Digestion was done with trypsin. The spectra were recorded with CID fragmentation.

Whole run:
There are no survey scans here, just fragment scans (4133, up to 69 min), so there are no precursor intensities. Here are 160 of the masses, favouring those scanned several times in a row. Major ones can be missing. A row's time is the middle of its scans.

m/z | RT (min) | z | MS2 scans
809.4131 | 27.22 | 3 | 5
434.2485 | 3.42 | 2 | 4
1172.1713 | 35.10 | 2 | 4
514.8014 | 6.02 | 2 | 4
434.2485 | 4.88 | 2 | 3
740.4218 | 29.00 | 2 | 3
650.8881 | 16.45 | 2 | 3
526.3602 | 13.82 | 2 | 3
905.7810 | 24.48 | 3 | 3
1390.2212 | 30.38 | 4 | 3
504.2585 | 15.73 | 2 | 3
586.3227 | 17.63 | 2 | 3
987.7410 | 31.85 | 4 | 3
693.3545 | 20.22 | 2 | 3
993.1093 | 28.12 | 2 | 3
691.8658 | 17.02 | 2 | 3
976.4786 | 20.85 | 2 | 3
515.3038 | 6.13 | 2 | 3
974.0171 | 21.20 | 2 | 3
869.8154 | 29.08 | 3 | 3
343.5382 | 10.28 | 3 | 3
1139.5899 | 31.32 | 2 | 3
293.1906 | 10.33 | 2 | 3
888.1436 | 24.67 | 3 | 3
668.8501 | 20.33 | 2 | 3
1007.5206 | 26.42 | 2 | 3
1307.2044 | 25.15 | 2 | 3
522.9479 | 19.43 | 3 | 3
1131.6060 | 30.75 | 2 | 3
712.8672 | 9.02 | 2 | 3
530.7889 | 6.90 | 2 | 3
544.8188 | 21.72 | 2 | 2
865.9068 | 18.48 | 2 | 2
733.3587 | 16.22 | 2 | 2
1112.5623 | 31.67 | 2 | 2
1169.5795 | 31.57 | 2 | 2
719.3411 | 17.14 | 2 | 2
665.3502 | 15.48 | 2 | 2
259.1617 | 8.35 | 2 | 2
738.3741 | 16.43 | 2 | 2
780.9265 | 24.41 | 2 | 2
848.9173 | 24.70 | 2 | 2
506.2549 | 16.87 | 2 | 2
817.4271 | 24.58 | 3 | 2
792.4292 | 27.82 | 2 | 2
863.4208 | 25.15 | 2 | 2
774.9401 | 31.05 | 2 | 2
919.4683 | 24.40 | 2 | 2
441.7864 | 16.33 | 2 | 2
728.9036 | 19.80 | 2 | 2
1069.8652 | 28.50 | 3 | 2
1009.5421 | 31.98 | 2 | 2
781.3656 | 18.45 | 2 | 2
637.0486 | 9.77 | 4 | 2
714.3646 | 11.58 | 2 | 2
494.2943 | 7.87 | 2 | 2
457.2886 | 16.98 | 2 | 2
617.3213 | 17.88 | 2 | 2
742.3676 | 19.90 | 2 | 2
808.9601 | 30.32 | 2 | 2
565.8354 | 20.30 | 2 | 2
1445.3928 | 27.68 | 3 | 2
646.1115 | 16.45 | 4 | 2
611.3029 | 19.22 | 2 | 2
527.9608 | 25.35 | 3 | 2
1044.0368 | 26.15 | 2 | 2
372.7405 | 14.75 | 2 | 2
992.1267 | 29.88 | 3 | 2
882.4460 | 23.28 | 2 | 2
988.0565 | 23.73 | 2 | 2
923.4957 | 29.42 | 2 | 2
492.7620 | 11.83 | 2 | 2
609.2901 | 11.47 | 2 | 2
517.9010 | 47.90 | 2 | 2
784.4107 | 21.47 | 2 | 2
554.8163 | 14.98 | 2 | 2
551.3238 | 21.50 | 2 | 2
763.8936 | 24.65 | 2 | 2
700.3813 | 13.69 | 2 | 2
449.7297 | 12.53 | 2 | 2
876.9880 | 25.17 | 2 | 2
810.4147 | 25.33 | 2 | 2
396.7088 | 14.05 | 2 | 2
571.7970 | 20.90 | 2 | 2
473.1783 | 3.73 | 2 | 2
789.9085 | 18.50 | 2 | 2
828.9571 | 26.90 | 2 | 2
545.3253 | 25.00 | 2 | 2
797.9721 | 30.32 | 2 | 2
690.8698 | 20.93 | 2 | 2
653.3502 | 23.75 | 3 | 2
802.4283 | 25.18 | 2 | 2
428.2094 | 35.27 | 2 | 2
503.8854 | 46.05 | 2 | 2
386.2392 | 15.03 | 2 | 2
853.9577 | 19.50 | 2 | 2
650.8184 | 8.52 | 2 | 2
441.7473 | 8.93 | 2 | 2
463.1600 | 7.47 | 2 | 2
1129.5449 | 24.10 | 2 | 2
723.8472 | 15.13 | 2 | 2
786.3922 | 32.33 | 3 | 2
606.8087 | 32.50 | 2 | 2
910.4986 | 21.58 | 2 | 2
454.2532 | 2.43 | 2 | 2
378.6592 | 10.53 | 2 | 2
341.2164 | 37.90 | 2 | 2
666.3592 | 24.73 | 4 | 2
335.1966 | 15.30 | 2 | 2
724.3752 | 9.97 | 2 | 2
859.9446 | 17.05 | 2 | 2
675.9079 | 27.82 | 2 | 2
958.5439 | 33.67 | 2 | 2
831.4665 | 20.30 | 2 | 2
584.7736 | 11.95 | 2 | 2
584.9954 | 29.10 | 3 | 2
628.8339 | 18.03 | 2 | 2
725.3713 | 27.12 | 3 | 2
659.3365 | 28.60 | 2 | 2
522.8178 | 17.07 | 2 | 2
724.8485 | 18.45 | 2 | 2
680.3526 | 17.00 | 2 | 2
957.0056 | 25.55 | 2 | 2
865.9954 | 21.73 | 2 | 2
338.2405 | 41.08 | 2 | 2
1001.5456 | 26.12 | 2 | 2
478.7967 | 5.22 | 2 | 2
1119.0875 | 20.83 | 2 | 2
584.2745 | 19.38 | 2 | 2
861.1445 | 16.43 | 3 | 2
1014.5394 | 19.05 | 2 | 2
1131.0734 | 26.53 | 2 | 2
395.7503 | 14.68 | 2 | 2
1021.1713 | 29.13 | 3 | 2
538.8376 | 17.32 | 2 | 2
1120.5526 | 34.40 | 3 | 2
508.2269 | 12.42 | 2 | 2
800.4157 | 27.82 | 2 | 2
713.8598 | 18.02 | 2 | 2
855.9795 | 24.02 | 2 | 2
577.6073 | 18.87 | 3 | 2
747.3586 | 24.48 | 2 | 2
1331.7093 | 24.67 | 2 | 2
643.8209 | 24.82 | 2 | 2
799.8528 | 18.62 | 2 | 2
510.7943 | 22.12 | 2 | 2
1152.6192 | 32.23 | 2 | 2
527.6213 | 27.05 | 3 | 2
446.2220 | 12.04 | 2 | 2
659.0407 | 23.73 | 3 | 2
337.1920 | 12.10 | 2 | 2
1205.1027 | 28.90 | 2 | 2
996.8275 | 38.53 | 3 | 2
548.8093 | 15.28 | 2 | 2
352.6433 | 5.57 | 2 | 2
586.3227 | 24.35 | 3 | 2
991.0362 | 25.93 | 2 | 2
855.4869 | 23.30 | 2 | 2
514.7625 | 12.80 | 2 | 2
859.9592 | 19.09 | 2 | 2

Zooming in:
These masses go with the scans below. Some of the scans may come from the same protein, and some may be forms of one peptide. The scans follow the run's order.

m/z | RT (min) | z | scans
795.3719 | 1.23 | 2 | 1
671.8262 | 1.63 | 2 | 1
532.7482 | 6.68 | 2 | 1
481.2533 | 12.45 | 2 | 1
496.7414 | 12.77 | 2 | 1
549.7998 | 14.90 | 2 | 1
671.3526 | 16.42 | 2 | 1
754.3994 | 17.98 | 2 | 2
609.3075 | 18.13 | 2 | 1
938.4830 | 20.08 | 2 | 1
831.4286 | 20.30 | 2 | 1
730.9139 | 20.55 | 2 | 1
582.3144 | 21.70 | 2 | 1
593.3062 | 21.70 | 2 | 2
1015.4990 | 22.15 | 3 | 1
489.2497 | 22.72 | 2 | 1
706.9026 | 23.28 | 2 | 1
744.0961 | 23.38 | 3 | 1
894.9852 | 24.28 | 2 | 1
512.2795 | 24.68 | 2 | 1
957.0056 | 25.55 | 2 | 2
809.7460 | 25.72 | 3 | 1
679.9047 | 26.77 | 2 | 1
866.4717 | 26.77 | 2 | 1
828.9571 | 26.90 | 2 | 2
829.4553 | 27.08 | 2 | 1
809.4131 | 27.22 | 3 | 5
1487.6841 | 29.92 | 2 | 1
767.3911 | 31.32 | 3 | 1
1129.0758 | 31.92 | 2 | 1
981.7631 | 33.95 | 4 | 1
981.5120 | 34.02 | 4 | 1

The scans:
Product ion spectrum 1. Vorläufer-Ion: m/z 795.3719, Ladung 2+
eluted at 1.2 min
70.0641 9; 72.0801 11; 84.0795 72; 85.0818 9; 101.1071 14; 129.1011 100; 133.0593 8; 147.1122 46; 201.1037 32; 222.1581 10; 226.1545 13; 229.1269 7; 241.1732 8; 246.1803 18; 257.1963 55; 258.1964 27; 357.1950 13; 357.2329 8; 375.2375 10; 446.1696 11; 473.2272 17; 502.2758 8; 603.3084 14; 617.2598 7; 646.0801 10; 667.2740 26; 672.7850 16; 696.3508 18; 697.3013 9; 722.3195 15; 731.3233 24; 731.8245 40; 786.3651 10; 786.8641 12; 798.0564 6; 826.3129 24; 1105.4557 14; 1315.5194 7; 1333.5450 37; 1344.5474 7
Interpreted peaks: y1 147.1122; y2 246.1803; y5 603.3084; y9 1105.4557; y11 1333.5450; y11++ 667.2740; y12++ 731.3233; b2 257.1963; b11 1344.5474; b11++ 672.7850; b12++ 722.3195; y1-H2O 129.1011; y11-H2O 1315.5194; a1 101.1071; p-H2O++ 786.3651; p-NH3++ 786.8641; KP internal 226.1545; KPM internal 357.1950; imm(P) 70.0641; imm(V) 72.0801; imm(K-NH3) 84.0795; imm(K-NH3) M+1 85.0818; y12++ M+1 731.8245
Candidates, best first:
1) KKPMDEEENDQVK, 0.99

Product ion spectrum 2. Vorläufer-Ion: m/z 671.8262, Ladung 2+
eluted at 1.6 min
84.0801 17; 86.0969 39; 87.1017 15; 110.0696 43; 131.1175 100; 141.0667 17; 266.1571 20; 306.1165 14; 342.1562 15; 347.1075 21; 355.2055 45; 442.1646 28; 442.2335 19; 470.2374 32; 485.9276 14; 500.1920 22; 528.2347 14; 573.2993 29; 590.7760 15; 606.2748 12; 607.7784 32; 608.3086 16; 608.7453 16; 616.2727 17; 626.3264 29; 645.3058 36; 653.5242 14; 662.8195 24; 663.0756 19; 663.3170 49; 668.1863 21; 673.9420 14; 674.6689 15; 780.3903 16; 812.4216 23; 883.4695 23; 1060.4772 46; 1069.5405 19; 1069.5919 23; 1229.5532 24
Interpreted peaks: y3 355.2055; y4 470.2374; y5 626.3264; y7 812.4216; y8 883.4695; y8++ 442.2335; y10 1069.5405; y11 1229.5532; y2-H2O 266.1571; y11-H2O++ 606.2748; b4-H2O 442.1646; p-H2O++ 662.8195; p-NH3++ 663.3170; imm(K-NH3) 84.0801; imm(L/I) 86.0969; imm(H) 110.0696
Candidates, best first:
1) LC(+57.02)ADASVRN(+0.98)AHK, 0.95

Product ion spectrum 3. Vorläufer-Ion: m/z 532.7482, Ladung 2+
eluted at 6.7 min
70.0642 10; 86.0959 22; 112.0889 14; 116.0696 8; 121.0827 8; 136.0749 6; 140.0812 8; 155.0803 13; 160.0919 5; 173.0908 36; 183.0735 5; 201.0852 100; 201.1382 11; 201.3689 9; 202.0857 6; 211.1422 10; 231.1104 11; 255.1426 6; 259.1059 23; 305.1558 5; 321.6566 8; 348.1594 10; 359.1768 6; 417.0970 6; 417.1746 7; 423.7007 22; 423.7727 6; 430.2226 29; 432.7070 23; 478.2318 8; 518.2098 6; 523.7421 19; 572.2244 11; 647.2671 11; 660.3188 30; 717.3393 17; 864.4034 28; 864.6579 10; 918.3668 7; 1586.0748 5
Interpreted peaks: y4 430.2226; y6 660.3188; y7 717.3393; y7++ 359.1768; y8 864.4034; y8++ 432.7070; b2 201.0852; b3 348.1594; b9 918.3668; y6-H2O++ 321.6566; y8-H2O++ 423.7007; b2-H2O 183.0735; a2 173.0908; p-H2O++ 523.7421; imm(P) 70.0642
Candidates, best first:
1) AEFGTEPDAK, 0.98

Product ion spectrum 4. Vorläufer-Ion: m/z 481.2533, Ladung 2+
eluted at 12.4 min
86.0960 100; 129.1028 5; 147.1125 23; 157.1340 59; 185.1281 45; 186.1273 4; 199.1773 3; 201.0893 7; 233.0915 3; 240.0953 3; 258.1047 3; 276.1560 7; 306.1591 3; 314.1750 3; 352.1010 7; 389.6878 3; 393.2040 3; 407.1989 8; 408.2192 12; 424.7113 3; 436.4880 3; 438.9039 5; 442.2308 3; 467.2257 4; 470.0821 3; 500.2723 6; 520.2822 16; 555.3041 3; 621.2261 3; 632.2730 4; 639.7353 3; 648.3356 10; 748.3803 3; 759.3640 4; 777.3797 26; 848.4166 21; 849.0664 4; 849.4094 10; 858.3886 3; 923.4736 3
Interpreted peaks: y1 147.1125; y2 276.1560; y3 407.1989; y4 520.2822; y5 648.3356; y6 777.3797; y7 848.4166; y7++ 424.7113; b2 185.1281; b3 314.1750; b4 442.2308; b5 555.3041; y1-H2O 129.1028; y6-H2O 759.3640; a2 157.1340; imm(L/I) 86.0960
Candidates, best first:
1) LAEQLMEK, 0.99

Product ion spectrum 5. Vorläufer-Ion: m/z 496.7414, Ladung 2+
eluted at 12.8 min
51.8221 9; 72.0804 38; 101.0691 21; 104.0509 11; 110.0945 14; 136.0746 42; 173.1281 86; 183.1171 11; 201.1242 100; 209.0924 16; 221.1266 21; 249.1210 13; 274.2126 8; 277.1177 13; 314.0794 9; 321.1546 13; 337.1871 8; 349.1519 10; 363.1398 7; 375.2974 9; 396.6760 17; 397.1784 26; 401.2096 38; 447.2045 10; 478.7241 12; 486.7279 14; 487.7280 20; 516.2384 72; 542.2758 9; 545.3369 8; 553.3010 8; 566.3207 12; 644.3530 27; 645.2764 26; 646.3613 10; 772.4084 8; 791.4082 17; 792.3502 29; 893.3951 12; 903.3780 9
Interpreted peaks: y3 401.2096; y4 516.2384; y5 645.2764; y6 792.3502; y6++ 396.6760; y7 893.3951; y7++ 447.2045; b2 201.1242; a2 173.1281; p-H2O++ 487.7280; TF-CO internal 221.1266; TF internal 249.1210; FE internal 277.1177; imm(V) 72.0804
Candidates, best first:
1) VTFEDPER, 0.90

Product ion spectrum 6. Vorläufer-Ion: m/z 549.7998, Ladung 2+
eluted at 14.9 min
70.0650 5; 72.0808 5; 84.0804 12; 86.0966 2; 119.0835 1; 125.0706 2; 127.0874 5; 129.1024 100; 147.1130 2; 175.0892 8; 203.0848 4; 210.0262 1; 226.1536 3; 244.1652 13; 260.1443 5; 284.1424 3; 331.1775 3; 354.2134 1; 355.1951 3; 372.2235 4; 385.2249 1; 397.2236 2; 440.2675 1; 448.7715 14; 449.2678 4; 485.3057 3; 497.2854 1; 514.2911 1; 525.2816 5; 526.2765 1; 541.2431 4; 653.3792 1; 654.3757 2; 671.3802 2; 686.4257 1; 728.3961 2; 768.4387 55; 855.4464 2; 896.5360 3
Interpreted peaks: y1 147.1130; y2 244.1652; b2 203.0848; b3 331.1775; y1-H2O 129.1024; y2-H2O 226.1536; a2 175.0892; imm(P) 70.0650; imm(K-NH3) 84.0804
Candidates, best first:
1) AMKGHKMAPK, 0.90

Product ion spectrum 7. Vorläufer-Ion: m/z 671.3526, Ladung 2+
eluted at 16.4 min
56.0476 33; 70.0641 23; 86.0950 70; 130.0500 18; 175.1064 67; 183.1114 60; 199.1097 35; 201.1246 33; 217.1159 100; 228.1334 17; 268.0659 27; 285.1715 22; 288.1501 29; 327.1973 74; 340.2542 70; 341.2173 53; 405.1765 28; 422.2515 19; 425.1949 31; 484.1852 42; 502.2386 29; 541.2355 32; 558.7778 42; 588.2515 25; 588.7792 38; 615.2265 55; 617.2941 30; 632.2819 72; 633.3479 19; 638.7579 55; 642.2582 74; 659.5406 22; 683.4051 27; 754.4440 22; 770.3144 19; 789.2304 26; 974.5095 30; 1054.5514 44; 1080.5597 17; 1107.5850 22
Interpreted peaks: y2 217.1159; y3 288.1501; y6 588.2515; b3 341.2173; b6 683.4051; b7 754.4440; b10 1054.5514; y2-H2O 199.1097; y7-NH3 642.2582; y8-NH3 770.3144; b11-H2O 1107.5850; imm(P) 70.0641; imm(L/I) 86.0950
Candidates, best first:
1) IQVTIQAGDQAPT, 0.80

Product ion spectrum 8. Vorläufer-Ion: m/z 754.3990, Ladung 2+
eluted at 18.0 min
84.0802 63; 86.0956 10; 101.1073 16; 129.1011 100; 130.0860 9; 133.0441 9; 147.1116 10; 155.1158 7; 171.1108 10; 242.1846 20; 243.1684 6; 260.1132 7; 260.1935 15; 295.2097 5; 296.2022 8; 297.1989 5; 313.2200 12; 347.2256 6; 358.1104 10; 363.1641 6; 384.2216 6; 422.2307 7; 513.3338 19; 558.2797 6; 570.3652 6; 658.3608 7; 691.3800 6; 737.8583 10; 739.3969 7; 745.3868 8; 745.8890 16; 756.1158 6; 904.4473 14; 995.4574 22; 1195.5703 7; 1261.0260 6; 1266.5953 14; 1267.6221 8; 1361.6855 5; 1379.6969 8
Interpreted peaks: y1 147.1116; y2 260.1935; y3 347.2256; y6 691.3800; y9 995.4574; y11 1195.5703; y12 1266.5953; y13 1379.6969; b2 242.1846; b3 313.2200; b5 513.3338; b6 570.3652; b13 1361.6855; y1-H2O 129.1011; y1-NH3 130.0860; y2-NH3 243.1684; b3-H2O 295.2097; a1 101.1073; p-H2O++ 745.3868; p-NH3++ 745.8890; LG internal 171.1108; imm(K-NH3) 84.0802; imm(L/I) 86.0956
Candidates, best first:
1) KLASLGC(+57.02)SAC(+57.02)LSLK, 0.99

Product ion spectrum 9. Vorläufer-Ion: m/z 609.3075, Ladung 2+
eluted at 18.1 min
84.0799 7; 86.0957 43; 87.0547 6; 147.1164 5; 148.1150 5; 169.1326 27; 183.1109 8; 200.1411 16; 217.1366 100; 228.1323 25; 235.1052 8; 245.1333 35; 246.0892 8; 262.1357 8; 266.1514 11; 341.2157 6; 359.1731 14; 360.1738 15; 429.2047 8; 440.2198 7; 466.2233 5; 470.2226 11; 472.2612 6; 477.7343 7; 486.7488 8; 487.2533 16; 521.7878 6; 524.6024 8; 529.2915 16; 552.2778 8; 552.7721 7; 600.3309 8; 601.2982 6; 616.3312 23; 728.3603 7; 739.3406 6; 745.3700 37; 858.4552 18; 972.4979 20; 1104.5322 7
Interpreted peaks: y2 262.1357; y5 529.2915; y6 616.3312; y7 745.3700; y8 858.4552; y9 972.4979; y9++ 486.7488; y10++ 552.2778; b2 245.1333; b3 359.1731; b4 472.2612; b5 601.2982; y7-NH3 728.3603; a2 217.1366; NL internal 228.1323; MN internal 246.0892; imm(K-NH3) 84.0799; imm(L/I) 86.0957; imm(N) 87.0547; y9++ M+1 487.2533
Candidates, best first:
1) LMNLESPGIDK at M+1, 0.90
Protein: Actin related protein T3 (ACTRT3, A0A3Q2HJJ5)

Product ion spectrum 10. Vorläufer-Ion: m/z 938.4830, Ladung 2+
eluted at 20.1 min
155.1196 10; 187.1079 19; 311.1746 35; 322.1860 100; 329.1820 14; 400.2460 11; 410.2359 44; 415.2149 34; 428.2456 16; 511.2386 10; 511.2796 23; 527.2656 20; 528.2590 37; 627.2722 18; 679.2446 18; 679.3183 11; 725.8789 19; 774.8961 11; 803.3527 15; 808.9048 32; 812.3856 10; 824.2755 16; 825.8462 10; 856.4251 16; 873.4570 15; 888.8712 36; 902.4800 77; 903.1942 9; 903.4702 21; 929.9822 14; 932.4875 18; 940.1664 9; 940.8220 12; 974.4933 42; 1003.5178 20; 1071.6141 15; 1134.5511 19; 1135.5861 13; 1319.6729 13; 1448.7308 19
Interpreted peaks: y2 322.1860; y8 902.4800; y9 1003.5178; y10 1134.5511; y12 1319.6729; y13 1448.7308; b4 329.1820; b5 428.2456; b9 873.4570; b10 974.4933; y15-H2O++ 808.9048; b4-H2O 311.1746; b5-H2O 410.2359; b9-NH3 856.4251; b11-H2O++ 527.2656; p-NH3++ 929.9822; VS internal 187.1079; VSVE internal 415.2149
Candidates, best first:
1) AAVSVEGKMTPPLTGDFR, 0.90

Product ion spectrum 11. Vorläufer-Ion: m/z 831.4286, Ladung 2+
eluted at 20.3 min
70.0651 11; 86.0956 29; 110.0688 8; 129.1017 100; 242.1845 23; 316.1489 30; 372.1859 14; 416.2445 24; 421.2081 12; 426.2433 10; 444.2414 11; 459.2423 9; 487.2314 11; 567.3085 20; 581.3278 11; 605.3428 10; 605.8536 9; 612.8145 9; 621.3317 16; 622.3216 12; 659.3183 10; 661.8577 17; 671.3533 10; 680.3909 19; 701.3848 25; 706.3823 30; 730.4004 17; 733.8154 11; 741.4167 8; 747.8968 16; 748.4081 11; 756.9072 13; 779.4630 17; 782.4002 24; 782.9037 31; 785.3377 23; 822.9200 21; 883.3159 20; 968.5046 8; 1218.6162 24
Interpreted peaks: y4 421.2081; y6 659.3183; y11 1218.6162; y13++ 730.4004; b3 316.1489; b4 444.2414; b7 741.4167; b11++ 621.3317; b13++ 706.3823; b14++ 756.9072; b11-NH3++ 612.8145; b12-H2O++ 661.8577; b14-H2O++ 747.8968; p-NH3++ 822.9200; LK internal 242.1845; imm(P) 70.0651; imm(L/I) 86.0956; imm(H) 110.0688
Candidates, best first:
1) SDLKPSLYVHTVATM, 0.99

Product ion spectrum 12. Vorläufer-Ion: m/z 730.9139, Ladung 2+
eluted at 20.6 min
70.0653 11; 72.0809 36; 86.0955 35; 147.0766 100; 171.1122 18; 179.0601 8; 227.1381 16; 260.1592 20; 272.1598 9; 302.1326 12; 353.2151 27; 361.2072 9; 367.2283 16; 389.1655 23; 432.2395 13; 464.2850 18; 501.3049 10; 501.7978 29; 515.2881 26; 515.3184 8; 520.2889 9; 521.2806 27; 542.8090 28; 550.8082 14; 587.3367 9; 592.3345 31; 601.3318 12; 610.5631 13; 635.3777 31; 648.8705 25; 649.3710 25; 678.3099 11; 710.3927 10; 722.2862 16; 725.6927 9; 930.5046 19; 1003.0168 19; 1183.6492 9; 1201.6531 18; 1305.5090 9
Interpreted peaks: y1 147.0766; y2 260.1592; y3 361.2072; y4 432.2395; b5 521.2806; b9 930.5046; b10++ 515.2881; b11++ 550.8082; b12 1201.6531; b12++ 601.3318; b12-H2O 1183.6492; b12-H2O++ 592.3345; b13-H2O++ 648.8705; b13-NH3++ 649.3710; VA internal 171.1122; VAT internal 272.1598; imm(P) 70.0653; imm(V) 72.0809; imm(L/I) 86.0955
Candidates, best first:
1) VNAHVPVNVVATIQ, 0.85

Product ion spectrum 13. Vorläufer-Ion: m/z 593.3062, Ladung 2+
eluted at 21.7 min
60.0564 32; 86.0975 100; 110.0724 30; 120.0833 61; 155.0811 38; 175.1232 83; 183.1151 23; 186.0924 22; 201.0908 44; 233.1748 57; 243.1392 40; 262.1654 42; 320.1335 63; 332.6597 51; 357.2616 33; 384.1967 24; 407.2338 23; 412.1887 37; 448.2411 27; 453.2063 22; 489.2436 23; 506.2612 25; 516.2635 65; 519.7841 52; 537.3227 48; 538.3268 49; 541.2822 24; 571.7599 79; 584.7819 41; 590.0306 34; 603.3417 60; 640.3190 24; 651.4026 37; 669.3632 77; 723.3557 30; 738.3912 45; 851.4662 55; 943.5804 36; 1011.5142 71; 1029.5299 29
Interpreted peaks: y1 175.1232; y3 448.2411; y8++ 519.7841; b3 412.1887; b6 738.3912; b7 851.4662; b8 1011.5142; a3 384.1967; imm(L/I) 86.0975; imm(F) 120.0833
Candidates, best first:
1) FLEVVQLC(+57.02)R and a sodium ion in place of a proton (+21.982 Da), position not fixed by the fragments, 0.55

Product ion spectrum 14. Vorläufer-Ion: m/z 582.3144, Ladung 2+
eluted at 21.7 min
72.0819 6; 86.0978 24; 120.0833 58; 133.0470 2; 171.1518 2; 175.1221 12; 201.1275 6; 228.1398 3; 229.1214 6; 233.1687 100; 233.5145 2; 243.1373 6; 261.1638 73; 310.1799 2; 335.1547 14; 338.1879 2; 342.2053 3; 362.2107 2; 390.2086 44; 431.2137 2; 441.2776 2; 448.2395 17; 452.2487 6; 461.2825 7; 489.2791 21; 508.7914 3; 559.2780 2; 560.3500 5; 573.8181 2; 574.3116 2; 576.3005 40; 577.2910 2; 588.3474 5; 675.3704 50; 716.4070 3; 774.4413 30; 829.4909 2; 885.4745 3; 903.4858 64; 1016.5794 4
Interpreted peaks: y1 175.1221; y2 335.1547; y3 448.2395; y4 576.3005; y5 675.3704; y5++ 338.1879; y6 774.4413; y7 903.4858; y7++ 452.2487; y8 1016.5794; y8++ 508.7914; b2 261.1638; b3 390.2086; b4 489.2791; b5 588.3474; b6 716.4070; b7 829.4909; y3-NH3 431.2137; y4-NH3 559.2780; y7-H2O 885.4745; a2 233.1687; a3 362.2107; a4 461.2825; a5 560.3500; EV-CO internal 201.1275; VQ internal 228.1398; EV internal 229.1214; LE internal 243.1373; LEV internal 342.2053; LEVV internal 441.2776; imm(V) 72.0819; imm(L/I) 86.0978; imm(F) 120.0833
Candidates, best first:
1) FLEVVQLC(+57.02)R, 0.99

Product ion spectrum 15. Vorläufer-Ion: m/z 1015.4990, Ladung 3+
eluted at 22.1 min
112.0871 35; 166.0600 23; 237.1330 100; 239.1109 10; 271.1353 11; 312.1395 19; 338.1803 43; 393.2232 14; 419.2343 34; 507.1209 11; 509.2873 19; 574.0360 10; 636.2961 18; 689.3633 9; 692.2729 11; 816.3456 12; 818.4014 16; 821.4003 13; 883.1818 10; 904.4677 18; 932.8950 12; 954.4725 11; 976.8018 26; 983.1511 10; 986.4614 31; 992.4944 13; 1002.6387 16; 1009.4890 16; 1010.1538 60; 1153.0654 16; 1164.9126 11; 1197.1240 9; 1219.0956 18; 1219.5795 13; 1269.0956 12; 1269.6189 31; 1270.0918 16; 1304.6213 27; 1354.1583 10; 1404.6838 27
Interpreted peaks: y6 689.3633; y20++ 1153.0654; y22++ 1269.0956; y23++ 1304.6213; y24++ 1354.1583; y25++ 1404.6838; b2 237.1330; b3 338.1803; b4-H2O 419.2343; b10-H2O 992.4944; p-H2O+++ 1009.4890; imm(R-NH3) 112.0871
Candidates, best first:
1) VHTVATMGVNTEYFQHAVEIQGEVQTR, 0.60

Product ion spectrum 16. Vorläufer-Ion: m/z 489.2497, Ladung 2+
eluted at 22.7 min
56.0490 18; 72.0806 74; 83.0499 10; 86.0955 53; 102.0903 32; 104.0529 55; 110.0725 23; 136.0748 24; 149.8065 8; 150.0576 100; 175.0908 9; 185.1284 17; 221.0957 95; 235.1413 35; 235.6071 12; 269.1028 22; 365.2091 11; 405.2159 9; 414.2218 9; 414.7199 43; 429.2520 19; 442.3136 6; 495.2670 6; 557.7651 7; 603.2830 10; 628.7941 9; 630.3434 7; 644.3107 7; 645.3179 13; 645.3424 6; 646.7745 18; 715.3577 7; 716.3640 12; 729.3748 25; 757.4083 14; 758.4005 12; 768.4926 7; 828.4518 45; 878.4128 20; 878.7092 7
Interpreted peaks: y1 150.0576; y2 221.0957; y6 715.3577; y7 878.4128; b5 644.3107; b6 757.4083; b7 828.4518; b7++ 414.7199; b4-H2O 495.2670; a2 235.1413; IA internal 185.1284; HM internal 269.1028; imm(V) 72.0806; imm(L/I) 86.0955; imm(M) 104.0529; imm(H) 110.0725; imm(Y) 136.0748
Candidates, best first:
1) VYIHMIAM, 0.95

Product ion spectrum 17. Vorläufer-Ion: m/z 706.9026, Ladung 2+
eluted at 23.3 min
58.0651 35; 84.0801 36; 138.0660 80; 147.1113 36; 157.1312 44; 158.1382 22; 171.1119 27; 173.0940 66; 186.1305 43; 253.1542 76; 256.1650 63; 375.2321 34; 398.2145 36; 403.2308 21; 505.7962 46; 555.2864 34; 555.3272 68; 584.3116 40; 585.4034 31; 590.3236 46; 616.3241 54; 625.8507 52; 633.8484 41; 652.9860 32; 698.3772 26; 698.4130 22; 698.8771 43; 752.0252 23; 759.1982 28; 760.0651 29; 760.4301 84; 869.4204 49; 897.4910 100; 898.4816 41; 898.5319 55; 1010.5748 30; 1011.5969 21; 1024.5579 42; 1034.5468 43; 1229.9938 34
Interpreted peaks: y1 147.1113; y5 590.3236; y7 760.4301; y8 897.4910; y9 1010.5748; y9++ 505.7962; b3 256.1650; b4 403.2308; b10 1024.5579; b12++ 633.8484; a2 157.1312; imm(K-NH3) 84.0801
Candidates, best first:
1) LAAFLHGISNNKK, 0.99

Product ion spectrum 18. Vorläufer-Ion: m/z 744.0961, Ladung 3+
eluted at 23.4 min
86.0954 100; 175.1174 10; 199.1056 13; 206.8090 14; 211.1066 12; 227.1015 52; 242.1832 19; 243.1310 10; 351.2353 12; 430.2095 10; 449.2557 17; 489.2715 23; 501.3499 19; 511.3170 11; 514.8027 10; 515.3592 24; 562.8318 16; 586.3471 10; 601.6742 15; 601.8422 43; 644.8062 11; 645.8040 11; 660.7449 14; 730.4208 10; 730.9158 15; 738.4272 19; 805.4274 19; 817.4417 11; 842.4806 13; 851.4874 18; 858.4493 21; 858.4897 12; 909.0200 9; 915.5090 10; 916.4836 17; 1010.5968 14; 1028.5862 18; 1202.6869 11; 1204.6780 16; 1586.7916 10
Interpreted peaks: y1 175.1174; y4 515.3592; y10 1202.6869; y10++ 601.8422; y13++ 730.4208; y15++ 851.4874; b8 858.4897; b9 915.5090; b10 1028.5862; b10++ 514.8027; b16++ 858.4493; y15-H2O++ 842.4806; b5-H2O 511.3170; b9-H2O++ 449.2557; b10-H2O 1010.5968; p-NH3+++ 738.4272; PE-CO internal 199.1056; PE internal 227.1015; KL internal 242.1832; LE internal 243.1310; imm(L/I) 86.0954; y13++ M+1 730.9158
Candidates, best first:
1) LSSKLEISGLPENAYLLKVR, 0.90

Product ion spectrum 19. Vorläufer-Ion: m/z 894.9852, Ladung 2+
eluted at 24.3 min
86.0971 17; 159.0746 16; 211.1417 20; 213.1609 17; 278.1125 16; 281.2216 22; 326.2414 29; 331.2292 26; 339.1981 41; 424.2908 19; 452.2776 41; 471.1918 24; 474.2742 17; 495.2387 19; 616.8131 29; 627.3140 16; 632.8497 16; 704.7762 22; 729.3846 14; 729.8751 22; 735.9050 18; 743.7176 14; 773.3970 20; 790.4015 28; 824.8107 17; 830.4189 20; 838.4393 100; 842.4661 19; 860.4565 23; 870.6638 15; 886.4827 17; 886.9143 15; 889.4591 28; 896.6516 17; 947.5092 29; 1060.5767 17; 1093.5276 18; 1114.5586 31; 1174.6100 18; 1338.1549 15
Interpreted peaks: y3 331.2292; y8 860.4565; y10 1060.5767; y11 1174.6100; y15++ 838.4393; b2 211.1417; b3 339.1981; b4 452.2776; b6 729.3846; b7 842.4661; imm(L/I) 86.0971
Candidates, best first:
1) IPQLYNLSAAC(+57.02)NIAIK, 0.99

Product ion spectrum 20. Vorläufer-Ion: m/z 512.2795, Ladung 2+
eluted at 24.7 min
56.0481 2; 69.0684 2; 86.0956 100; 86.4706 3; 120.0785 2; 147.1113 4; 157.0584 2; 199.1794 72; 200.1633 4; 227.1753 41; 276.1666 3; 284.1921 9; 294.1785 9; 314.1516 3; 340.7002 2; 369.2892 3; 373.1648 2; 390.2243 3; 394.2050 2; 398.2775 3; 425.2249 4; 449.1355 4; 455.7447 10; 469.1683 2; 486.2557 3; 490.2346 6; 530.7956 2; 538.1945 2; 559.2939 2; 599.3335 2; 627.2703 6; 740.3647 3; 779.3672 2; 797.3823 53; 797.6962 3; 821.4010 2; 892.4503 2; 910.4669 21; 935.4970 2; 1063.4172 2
Interpreted peaks: y1 147.1113; y2 294.1785; y3 425.2249; y5 627.2703; y6 740.3647; y7 797.3823; y8 910.4669; y8++ 455.7447; b2 227.1753; b3 284.1921; b6 599.3335; y7-H2O 779.3672; y8-H2O 892.4503; a2 199.1794; imm(L/I) 86.0956; imm(F) 120.0785
Candidates, best first:
1) ILGIDSMFK, 0.99

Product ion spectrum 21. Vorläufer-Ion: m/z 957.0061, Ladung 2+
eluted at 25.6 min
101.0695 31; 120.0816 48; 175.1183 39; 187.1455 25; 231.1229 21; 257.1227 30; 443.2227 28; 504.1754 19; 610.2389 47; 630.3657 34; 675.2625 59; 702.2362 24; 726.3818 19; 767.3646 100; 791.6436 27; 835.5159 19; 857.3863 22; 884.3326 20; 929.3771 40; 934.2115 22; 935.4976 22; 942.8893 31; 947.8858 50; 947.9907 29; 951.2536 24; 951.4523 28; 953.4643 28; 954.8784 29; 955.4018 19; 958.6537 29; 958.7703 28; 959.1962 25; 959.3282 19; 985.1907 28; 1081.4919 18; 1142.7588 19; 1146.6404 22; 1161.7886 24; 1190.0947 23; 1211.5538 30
Interpreted peaks: none made
Candidates, best first: unassigned

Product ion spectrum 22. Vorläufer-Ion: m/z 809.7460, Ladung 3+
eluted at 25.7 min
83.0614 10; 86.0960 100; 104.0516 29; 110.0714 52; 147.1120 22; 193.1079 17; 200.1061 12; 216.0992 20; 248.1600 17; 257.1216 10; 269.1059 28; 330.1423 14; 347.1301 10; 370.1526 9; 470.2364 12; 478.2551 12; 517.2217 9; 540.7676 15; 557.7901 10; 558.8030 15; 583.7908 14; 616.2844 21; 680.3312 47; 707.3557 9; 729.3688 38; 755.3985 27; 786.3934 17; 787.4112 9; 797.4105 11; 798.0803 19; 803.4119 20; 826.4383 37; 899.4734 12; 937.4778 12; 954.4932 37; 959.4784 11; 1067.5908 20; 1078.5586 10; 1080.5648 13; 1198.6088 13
Interpreted peaks: y1 147.1120; y2 248.1600; y7 755.3985; y8 826.4383; y9 954.4932; y10 1067.5908; y11 1198.6088; y13++ 707.3557; b2 269.1059; b3 370.1526; b4 517.2217; b5 616.2844; b6 729.3688; b7 786.3934; b8 899.4734; b10++ 557.7901; b12++ 680.3312; y9-NH3 937.4778; p-H2O+++ 803.4119; QAG internal 257.1216; imm(L/I) 86.0960; imm(M) 104.0516; imm(H) 110.0714
Candidates, best first:
1) HMTFVIGINTNMIQAGLEAHTK at M+1, 0.90

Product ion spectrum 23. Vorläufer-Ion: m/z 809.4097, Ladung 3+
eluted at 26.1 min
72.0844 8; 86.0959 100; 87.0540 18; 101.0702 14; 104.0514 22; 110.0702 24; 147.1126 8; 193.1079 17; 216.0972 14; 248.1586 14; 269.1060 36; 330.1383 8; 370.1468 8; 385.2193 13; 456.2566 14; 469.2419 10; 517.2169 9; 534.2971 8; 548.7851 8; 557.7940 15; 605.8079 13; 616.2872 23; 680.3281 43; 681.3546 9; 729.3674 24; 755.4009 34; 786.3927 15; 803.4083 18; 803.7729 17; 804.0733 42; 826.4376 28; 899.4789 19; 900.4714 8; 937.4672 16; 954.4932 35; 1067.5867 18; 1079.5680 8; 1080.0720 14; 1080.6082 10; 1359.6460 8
Interpreted peaks: y1 147.1126; y2 248.1586; y3 385.2193; y4 456.2566; y7 755.4009; y8 826.4376; y9 954.4932; y10 1067.5867; y10++ 534.2971; y20++ 1079.5680; b2 269.1060; b4 517.2169; b5 616.2872; b6 729.3674; b7 786.3927; b8 899.4789; b10++ 557.7940; b12 1359.6460; b12++ 680.3281; y6-NH3 681.3546; y9-NH3 937.4672; y9-NH3++ 469.2419; b10-H2O++ 548.7851; b11-H2O++ 605.8079; p-H2O+++ 803.4083; NT internal 216.0972; NTN internal 330.1383; imm(L/I) 86.0959; imm(N) 87.0540; imm(Q) 101.0702; imm(M) 104.0514; imm(H) 110.0702; y20++ M+1 1080.0720
Candidates, best first:
1) HMTFVIGINTNMIQAGLEAHTK, 0.99

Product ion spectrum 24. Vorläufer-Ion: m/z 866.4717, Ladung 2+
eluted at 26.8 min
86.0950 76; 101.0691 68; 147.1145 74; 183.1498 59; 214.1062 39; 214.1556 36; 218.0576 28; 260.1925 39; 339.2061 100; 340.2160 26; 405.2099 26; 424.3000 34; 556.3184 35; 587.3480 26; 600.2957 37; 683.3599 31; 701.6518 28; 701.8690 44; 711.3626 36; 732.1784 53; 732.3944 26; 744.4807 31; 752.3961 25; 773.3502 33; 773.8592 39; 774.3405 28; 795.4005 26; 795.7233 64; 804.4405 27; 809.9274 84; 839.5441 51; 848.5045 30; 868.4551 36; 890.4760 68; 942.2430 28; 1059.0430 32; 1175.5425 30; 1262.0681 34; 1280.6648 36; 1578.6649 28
Interpreted peaks: y1 147.1145; y2 260.1925; y7 732.3944; y9 890.4760; y12 1280.6648; y15++ 809.9274; b3 339.2061; y14-H2O++ 752.3961; a2 183.1498; QLY internal 405.2099; imm(L/I) 86.0950
Candidates, best first:
1) IPQLYNLSAACNIAIK, 0.80

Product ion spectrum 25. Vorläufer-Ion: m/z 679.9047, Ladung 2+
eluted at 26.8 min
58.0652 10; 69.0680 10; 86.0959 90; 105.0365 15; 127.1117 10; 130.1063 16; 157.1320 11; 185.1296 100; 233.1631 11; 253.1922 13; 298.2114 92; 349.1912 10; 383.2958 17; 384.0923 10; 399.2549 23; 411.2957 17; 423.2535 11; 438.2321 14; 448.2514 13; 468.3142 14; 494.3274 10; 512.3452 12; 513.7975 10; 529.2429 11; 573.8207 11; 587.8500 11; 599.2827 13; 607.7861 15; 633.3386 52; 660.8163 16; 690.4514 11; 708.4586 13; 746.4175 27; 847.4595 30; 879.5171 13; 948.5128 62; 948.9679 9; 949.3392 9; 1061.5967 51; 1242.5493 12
Interpreted peaks: y3 349.1912; y4 448.2514; y6 633.3386; y7 746.4175; y8 847.4595; y9 948.5128; y10 1061.5967; y11++ 587.8500; b2 185.1296; b3 298.2114; b4 411.2957; b5 512.3452; b5-H2O 494.3274; b7-H2O 708.4586; a2 157.1320; imm(L/I) 86.0959
Candidates, best first:
1) LALITTIANVAMK, 0.99

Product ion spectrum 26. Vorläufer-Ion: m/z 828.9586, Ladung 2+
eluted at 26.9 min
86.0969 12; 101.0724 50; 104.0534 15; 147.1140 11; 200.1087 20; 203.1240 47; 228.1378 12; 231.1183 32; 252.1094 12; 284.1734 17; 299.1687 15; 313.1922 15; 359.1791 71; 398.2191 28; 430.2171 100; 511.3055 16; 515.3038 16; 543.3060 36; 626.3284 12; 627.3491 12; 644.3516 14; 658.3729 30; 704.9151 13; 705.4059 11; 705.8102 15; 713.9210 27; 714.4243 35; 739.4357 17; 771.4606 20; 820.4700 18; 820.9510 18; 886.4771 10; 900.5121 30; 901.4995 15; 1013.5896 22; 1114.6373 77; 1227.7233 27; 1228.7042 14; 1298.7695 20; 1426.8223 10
Interpreted peaks: y1 147.1140; y2 284.1734; y3 398.2191; y4 511.3055; y5 658.3729; y6 771.4606; y7 900.5121; y8 1013.5896; y9 1114.6373; y10 1227.7233; y11 1298.7695; y12 1426.8223; y12++ 713.9210; b2 231.1183; b3 359.1791; b4 430.2171; b5 543.3060; b6 644.3516; b8 886.4771; y12-H2O++ 704.9151; y12-NH3++ 705.4059; a2 203.1240; a5 515.3038; VQ internal 228.1378; QAI internal 313.1922; imm(L/I) 86.0969; imm(Q) 101.0724; imm(M) 104.0534; y12++ M+1 714.4243
Candidates, best first:
1) MVQAITLEIFLNHK, 0.99

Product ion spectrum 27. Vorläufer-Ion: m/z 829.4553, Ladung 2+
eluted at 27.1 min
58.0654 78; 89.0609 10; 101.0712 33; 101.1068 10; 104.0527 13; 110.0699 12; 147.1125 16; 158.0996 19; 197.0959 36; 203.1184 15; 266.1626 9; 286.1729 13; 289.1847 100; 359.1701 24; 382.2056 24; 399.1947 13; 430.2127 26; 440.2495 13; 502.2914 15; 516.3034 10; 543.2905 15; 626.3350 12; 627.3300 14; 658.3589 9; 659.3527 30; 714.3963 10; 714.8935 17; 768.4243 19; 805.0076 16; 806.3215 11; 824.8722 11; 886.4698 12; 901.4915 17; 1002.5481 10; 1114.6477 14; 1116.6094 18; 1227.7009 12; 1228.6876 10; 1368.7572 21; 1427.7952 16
Against scan 26, this peptide measures about 0.99 Da heavier. Shared peaks include scan 26's b3, b4, b8 and y1. Moved by the same mass: scan 26's y5 to 659.3527, y7 to 901.4915, y12 to 1427.7952.
Interpreted peaks: y1 147.1125; y3 399.1947; y5 659.3527; y7 901.4915; y10 1228.6876; y12 1427.7952; y12++ 714.3963; b3 359.1701; b4 430.2127; b5 543.2905; b8 886.4698; y2-H2O 266.1626; b6-H2O 626.3350; a2 203.1184; AIT internal 286.1729; imm(Q) 101.0712; imm(K) 101.1068; imm(M) 104.0527; imm(H) 110.0699; y12++ M+1 714.8935
Candidates, best first:
1) MVQAITLEIFLN(+0.98)HK, 0.98

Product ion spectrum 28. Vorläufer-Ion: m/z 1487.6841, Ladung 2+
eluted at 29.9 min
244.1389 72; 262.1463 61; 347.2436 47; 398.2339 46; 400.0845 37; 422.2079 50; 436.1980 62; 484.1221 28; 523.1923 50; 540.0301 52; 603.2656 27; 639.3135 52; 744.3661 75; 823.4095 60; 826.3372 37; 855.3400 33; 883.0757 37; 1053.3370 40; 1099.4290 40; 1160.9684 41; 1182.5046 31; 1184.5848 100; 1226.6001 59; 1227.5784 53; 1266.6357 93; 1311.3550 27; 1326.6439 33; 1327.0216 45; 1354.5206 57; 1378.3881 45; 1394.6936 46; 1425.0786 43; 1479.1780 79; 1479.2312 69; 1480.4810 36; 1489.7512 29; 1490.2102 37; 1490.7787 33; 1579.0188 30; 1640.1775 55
Interpreted peaks: y2 262.1463; y12 1266.6357; y13 1394.6936; y22++ 1226.6001; b4 523.1923; b11 1354.5206; y2-H2O 244.1389; y6-NH3 603.2656; y14-H2O 1489.7512; y14-NH3 1490.7787; p-NH3++ 1479.1780
Candidates, best first:
1) YC(+57.02)AQPSFC(+57.02)PNELLQPLHDLAAEASSR, 0.60

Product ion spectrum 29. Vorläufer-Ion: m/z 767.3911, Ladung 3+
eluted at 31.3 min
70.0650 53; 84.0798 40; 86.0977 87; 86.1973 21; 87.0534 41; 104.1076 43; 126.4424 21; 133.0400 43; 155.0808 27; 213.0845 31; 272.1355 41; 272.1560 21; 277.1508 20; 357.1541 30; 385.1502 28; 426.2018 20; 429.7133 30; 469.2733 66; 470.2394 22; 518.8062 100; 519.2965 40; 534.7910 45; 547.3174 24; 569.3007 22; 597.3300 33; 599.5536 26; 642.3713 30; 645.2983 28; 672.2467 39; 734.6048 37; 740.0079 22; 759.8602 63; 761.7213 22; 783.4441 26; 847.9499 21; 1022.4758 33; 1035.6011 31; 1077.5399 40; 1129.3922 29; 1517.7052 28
Interpreted peaks: none made
Candidates, best first: none found

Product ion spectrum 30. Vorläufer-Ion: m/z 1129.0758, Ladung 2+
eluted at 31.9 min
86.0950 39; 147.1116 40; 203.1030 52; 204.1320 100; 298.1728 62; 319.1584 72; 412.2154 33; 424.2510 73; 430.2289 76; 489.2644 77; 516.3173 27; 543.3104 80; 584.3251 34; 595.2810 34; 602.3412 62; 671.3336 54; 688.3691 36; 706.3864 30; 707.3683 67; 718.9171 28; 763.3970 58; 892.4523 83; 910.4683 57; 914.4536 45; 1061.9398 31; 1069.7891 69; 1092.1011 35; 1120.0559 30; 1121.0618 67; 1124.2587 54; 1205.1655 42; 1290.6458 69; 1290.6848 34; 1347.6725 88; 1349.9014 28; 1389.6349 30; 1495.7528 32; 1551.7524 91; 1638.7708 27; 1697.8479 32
Interpreted peaks: y1 147.1116; y2 204.1320; y3 319.1584; y5 489.2644; y6 602.3412; y12 1290.6458; y13 1347.6725; y15 1551.7524; y17++ 914.4536; b2 203.1030; b4 430.2289; b5 543.3104; b6 706.3864; b7 763.3970; b8 910.4683; y6-H2O 584.3251; b3-H2O 298.1728; b4-H2O 412.2154; b6-H2O 688.3691; b8-H2O 892.4523; b15-NH3 1638.7708; p-H2O++ 1120.0559; imm(L/I) 86.0950
Candidates, best first:
1) TTLNLYGFGPSDIFELGLDGK, 0.99

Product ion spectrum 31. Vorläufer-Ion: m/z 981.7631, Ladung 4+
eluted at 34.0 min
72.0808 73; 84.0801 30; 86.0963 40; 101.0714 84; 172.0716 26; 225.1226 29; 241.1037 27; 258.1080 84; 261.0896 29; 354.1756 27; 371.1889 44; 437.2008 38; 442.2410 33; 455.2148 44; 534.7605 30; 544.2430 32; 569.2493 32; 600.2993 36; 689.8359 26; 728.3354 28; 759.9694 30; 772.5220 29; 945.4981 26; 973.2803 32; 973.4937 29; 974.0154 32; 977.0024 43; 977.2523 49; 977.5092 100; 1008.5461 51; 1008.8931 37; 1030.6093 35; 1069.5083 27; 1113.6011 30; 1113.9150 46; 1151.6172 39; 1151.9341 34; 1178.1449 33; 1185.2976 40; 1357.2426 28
Interpreted peaks: y7 772.5220; y9 1030.6093; y17++ 945.4981; b2 258.1080; b3 371.1889; b17++ 974.0154; b4-NH3 455.2148; b5-NH3 569.2493; b18-H2O++ 1008.5461; a1 101.0714; p-H2O++++ 977.0024; p-NH3++++ 977.2523; ME internal 261.0896; imm(V) 72.0808; imm(K-NH3) 84.0801; imm(L/I) 86.0963; p-NH3++++ M+1 977.5092
Candidates, best first:
1) QELTNWEIAQTVLVALHSSSPTQEVMEEATLIVKK at M+1, 0.50
2) QELTN(+0.98)WEIAQTVLVALHSSSPTQEVMEEATLIVKK, 0.05

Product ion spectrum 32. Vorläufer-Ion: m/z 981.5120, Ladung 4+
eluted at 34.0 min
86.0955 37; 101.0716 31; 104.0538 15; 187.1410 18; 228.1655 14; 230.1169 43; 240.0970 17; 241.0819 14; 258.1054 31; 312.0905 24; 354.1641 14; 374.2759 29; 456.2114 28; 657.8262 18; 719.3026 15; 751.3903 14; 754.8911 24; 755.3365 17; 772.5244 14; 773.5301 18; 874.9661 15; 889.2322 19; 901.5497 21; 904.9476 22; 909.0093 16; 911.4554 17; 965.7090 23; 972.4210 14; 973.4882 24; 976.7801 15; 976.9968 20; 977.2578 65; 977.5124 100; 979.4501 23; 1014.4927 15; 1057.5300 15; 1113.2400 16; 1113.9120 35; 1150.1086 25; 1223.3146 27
Interpreted peaks: y3 374.2759; y7 772.5244; y8 901.5497; y19++ 1057.5300; y30+++ 1113.2400; b2 258.1054; b8 1014.4927; b2-H2O 240.0970; b2-NH3 241.0819; b3-NH3 354.1641; b6-NH3 755.3365; a1 101.0716; a2 230.1169; p-H2O++++ 976.9968; p-NH3++++ 977.2578; imm(L/I) 86.0955; imm(M) 104.0538; p-NH3++++ M+1 977.5124
Candidates, best first:
1) QELTNWEIAQTVLVALHSSSPTQEVMEEATLIVKK, 0.60

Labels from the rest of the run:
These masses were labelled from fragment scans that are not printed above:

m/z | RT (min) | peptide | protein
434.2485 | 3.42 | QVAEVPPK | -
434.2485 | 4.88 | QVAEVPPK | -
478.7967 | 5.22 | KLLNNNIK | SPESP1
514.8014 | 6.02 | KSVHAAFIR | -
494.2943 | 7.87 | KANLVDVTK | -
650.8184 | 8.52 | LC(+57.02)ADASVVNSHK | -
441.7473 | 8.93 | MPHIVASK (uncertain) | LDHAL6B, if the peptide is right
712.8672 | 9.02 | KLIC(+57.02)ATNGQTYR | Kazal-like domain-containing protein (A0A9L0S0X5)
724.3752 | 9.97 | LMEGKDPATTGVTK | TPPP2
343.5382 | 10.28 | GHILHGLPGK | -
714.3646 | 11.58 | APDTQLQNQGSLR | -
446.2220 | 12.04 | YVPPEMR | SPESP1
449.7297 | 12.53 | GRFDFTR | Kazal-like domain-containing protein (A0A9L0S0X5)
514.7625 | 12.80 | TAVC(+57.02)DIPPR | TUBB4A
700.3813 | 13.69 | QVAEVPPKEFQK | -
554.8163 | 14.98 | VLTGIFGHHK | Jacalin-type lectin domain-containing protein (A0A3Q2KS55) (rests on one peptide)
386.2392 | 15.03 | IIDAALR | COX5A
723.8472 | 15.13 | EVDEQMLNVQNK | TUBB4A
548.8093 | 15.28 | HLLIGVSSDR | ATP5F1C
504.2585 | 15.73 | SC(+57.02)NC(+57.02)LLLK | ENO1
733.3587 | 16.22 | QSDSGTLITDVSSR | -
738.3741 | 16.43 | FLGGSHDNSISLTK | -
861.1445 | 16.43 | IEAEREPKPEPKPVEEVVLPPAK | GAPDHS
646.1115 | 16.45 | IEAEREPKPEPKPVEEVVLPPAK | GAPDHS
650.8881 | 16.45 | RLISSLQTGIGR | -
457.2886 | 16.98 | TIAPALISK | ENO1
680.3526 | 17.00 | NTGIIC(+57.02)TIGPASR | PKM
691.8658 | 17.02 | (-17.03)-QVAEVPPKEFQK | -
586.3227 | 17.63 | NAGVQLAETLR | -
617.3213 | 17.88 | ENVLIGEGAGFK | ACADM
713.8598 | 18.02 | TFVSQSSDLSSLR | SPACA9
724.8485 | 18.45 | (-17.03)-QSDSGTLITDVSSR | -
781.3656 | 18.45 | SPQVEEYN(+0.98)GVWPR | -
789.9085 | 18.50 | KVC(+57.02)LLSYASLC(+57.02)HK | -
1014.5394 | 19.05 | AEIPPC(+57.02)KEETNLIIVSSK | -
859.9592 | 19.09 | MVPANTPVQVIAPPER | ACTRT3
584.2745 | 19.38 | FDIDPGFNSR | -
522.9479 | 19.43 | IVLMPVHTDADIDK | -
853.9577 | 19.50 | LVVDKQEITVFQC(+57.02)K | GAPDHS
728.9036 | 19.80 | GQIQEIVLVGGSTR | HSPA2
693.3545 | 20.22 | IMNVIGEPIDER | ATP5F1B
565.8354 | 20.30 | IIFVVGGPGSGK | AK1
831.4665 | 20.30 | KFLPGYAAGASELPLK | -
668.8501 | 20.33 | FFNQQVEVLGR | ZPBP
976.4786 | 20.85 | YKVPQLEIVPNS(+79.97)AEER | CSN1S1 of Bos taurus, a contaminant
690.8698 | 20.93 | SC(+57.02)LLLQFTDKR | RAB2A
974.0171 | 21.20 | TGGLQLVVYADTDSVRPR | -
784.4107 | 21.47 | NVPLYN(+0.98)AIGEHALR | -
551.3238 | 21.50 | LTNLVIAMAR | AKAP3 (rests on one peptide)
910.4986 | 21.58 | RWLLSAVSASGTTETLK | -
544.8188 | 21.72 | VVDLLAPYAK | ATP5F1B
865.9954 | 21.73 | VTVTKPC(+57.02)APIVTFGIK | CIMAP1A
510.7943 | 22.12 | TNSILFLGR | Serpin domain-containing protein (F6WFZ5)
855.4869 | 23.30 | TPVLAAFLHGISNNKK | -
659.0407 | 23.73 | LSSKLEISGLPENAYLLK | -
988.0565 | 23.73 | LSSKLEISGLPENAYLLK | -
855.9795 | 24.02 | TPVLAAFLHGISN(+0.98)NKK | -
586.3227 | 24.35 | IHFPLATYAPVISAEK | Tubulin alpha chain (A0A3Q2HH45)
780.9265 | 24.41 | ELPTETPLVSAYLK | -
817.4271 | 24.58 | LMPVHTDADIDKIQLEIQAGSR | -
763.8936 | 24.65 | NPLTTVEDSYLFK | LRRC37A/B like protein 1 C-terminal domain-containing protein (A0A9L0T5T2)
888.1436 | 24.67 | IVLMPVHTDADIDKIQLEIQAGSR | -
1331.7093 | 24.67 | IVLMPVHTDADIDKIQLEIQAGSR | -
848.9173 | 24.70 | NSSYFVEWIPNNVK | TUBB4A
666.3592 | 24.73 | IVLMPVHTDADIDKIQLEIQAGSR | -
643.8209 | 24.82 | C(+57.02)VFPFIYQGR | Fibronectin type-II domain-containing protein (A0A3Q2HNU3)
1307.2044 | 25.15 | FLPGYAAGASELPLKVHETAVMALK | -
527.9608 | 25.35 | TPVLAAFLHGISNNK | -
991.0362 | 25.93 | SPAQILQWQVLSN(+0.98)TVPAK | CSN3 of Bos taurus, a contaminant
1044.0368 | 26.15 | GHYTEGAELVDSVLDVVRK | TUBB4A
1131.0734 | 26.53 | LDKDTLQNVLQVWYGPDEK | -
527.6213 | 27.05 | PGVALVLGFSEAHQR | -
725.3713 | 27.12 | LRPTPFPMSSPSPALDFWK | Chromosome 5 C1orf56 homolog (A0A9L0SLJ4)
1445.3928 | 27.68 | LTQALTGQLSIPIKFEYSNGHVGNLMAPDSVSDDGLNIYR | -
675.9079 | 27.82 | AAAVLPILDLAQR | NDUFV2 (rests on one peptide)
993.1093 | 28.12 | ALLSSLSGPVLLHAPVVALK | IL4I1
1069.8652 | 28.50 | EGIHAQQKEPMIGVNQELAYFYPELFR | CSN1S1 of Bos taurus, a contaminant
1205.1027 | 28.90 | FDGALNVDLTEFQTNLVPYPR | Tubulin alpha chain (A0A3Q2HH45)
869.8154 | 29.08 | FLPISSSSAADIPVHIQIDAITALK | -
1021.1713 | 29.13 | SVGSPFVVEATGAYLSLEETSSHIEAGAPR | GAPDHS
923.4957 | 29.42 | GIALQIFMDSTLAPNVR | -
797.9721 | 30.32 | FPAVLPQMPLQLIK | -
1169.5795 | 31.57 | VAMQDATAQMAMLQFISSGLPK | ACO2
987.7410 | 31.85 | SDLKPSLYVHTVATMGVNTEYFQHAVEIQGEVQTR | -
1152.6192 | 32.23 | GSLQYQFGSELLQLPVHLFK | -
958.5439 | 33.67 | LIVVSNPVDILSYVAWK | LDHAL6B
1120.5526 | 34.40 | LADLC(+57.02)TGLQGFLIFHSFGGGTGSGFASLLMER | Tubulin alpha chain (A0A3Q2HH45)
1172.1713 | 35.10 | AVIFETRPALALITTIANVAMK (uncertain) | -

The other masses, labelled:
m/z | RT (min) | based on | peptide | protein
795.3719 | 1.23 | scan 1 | KKPMDEEENDQVK | -
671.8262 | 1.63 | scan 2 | LC(+57.02)ADASVRN(+0.98)AHK | -
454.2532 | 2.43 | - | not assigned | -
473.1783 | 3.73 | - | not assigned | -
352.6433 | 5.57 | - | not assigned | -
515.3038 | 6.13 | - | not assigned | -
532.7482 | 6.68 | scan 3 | AEFGTEPDAK | -
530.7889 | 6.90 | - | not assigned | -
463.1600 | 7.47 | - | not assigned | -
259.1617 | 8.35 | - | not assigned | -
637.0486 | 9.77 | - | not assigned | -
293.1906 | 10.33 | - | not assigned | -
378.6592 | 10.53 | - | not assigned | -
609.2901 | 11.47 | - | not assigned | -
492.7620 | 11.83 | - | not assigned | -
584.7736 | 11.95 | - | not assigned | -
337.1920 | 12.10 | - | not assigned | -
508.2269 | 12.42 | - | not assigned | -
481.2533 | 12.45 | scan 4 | LAEQLMEK | -
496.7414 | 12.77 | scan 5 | VTFEDPER | -
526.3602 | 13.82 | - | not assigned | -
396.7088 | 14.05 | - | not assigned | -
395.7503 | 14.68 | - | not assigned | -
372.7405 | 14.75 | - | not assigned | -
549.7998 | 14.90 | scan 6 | AMKGHKMAPK | -
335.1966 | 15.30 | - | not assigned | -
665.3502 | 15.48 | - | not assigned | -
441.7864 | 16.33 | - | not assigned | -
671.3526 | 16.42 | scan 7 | IQVTIQAGDQAPT (uncertain) | -
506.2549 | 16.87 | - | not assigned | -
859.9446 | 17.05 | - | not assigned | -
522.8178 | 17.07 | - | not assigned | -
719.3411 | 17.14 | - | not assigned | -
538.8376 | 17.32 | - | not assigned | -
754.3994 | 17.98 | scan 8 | KLASLGC(+57.02)SAC(+57.02)LSLK | -
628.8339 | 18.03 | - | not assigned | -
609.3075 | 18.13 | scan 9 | LMNLESPGIDK at M+1 | ACTRT3
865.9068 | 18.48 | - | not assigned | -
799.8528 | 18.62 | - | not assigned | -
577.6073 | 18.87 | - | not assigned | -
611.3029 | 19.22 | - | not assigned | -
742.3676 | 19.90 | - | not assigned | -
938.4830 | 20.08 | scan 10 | AAVSVEGKMTPPLTGDFR | -
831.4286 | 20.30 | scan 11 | SDLKPSLYVHTVATM | -
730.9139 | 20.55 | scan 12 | VNAHVPVNVVATIQ | -
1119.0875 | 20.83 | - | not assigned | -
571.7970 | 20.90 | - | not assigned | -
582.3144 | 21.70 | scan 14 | FLEVVQLC(+57.02)R | -
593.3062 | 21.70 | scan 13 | FLEVVQLC(+57.02)R with a sodium ion in place of a proton (+21.982 Da) (unlocalised) (uncertain) | -
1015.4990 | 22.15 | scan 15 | VHTVATMGVNTEYFQHAVEIQGEVQTR (uncertain) | -
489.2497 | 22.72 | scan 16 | VYIHMIAM | -
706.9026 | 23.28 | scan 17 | LAAFLHGISNNKK | -
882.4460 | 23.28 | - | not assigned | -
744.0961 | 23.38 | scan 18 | LSSKLEISGLPENAYLLKVR | -
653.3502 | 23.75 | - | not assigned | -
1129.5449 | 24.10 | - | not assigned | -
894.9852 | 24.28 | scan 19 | IPQLYNLSAAC(+57.02)NIAIK | -
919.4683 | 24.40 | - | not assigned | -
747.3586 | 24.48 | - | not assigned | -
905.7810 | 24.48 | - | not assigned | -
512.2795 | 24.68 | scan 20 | ILGIDSMFK | -
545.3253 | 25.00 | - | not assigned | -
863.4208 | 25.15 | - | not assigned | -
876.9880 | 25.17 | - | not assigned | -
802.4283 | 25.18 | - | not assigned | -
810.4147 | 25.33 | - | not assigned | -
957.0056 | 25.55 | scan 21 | not assigned | -
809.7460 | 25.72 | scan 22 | HMTFVIGINTNMIQAGLEAHTK at M+1 | -
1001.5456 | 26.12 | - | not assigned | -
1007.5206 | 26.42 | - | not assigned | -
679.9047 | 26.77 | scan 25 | LALITTIANVAMK | -
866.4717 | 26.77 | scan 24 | IPQLYNLSAACNIAIK (uncertain) | -
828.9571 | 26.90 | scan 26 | MVQAITLEIFLNHK | -
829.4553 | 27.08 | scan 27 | MVQAITLEIFLN(+0.98)HK | -
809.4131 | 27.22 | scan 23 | HMTFVIGINTNMIQAGLEAHTK | -
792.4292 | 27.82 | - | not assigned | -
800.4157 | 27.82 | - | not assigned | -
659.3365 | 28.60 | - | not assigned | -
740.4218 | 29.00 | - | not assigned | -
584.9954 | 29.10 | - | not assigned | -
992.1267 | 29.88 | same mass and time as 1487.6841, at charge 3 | YC(+57.02)AQPSFC(+57.02)PNELLQPLHDLAAEASSR (uncertain) | -
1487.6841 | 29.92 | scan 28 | YC(+57.02)AQPSFC(+57.02)PNELLQPLHDLAAEASSR (uncertain) | -
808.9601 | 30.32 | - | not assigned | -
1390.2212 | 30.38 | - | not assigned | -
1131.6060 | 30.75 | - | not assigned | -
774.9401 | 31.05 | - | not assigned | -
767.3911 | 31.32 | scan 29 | not assigned | -
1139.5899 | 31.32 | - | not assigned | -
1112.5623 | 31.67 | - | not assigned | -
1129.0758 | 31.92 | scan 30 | TTLNLYGFGPSDIFELGLDGK | -
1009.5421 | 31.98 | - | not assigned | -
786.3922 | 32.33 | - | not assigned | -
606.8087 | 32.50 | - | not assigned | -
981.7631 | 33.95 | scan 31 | QELTNWEIAQTVLVALHSSSPTQEVMEEATLIVKK at M+1 (only a guess) | -
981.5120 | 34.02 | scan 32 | QELTNWEIAQTVLVALHSSSPTQEVMEEATLIVKK (uncertain) | -
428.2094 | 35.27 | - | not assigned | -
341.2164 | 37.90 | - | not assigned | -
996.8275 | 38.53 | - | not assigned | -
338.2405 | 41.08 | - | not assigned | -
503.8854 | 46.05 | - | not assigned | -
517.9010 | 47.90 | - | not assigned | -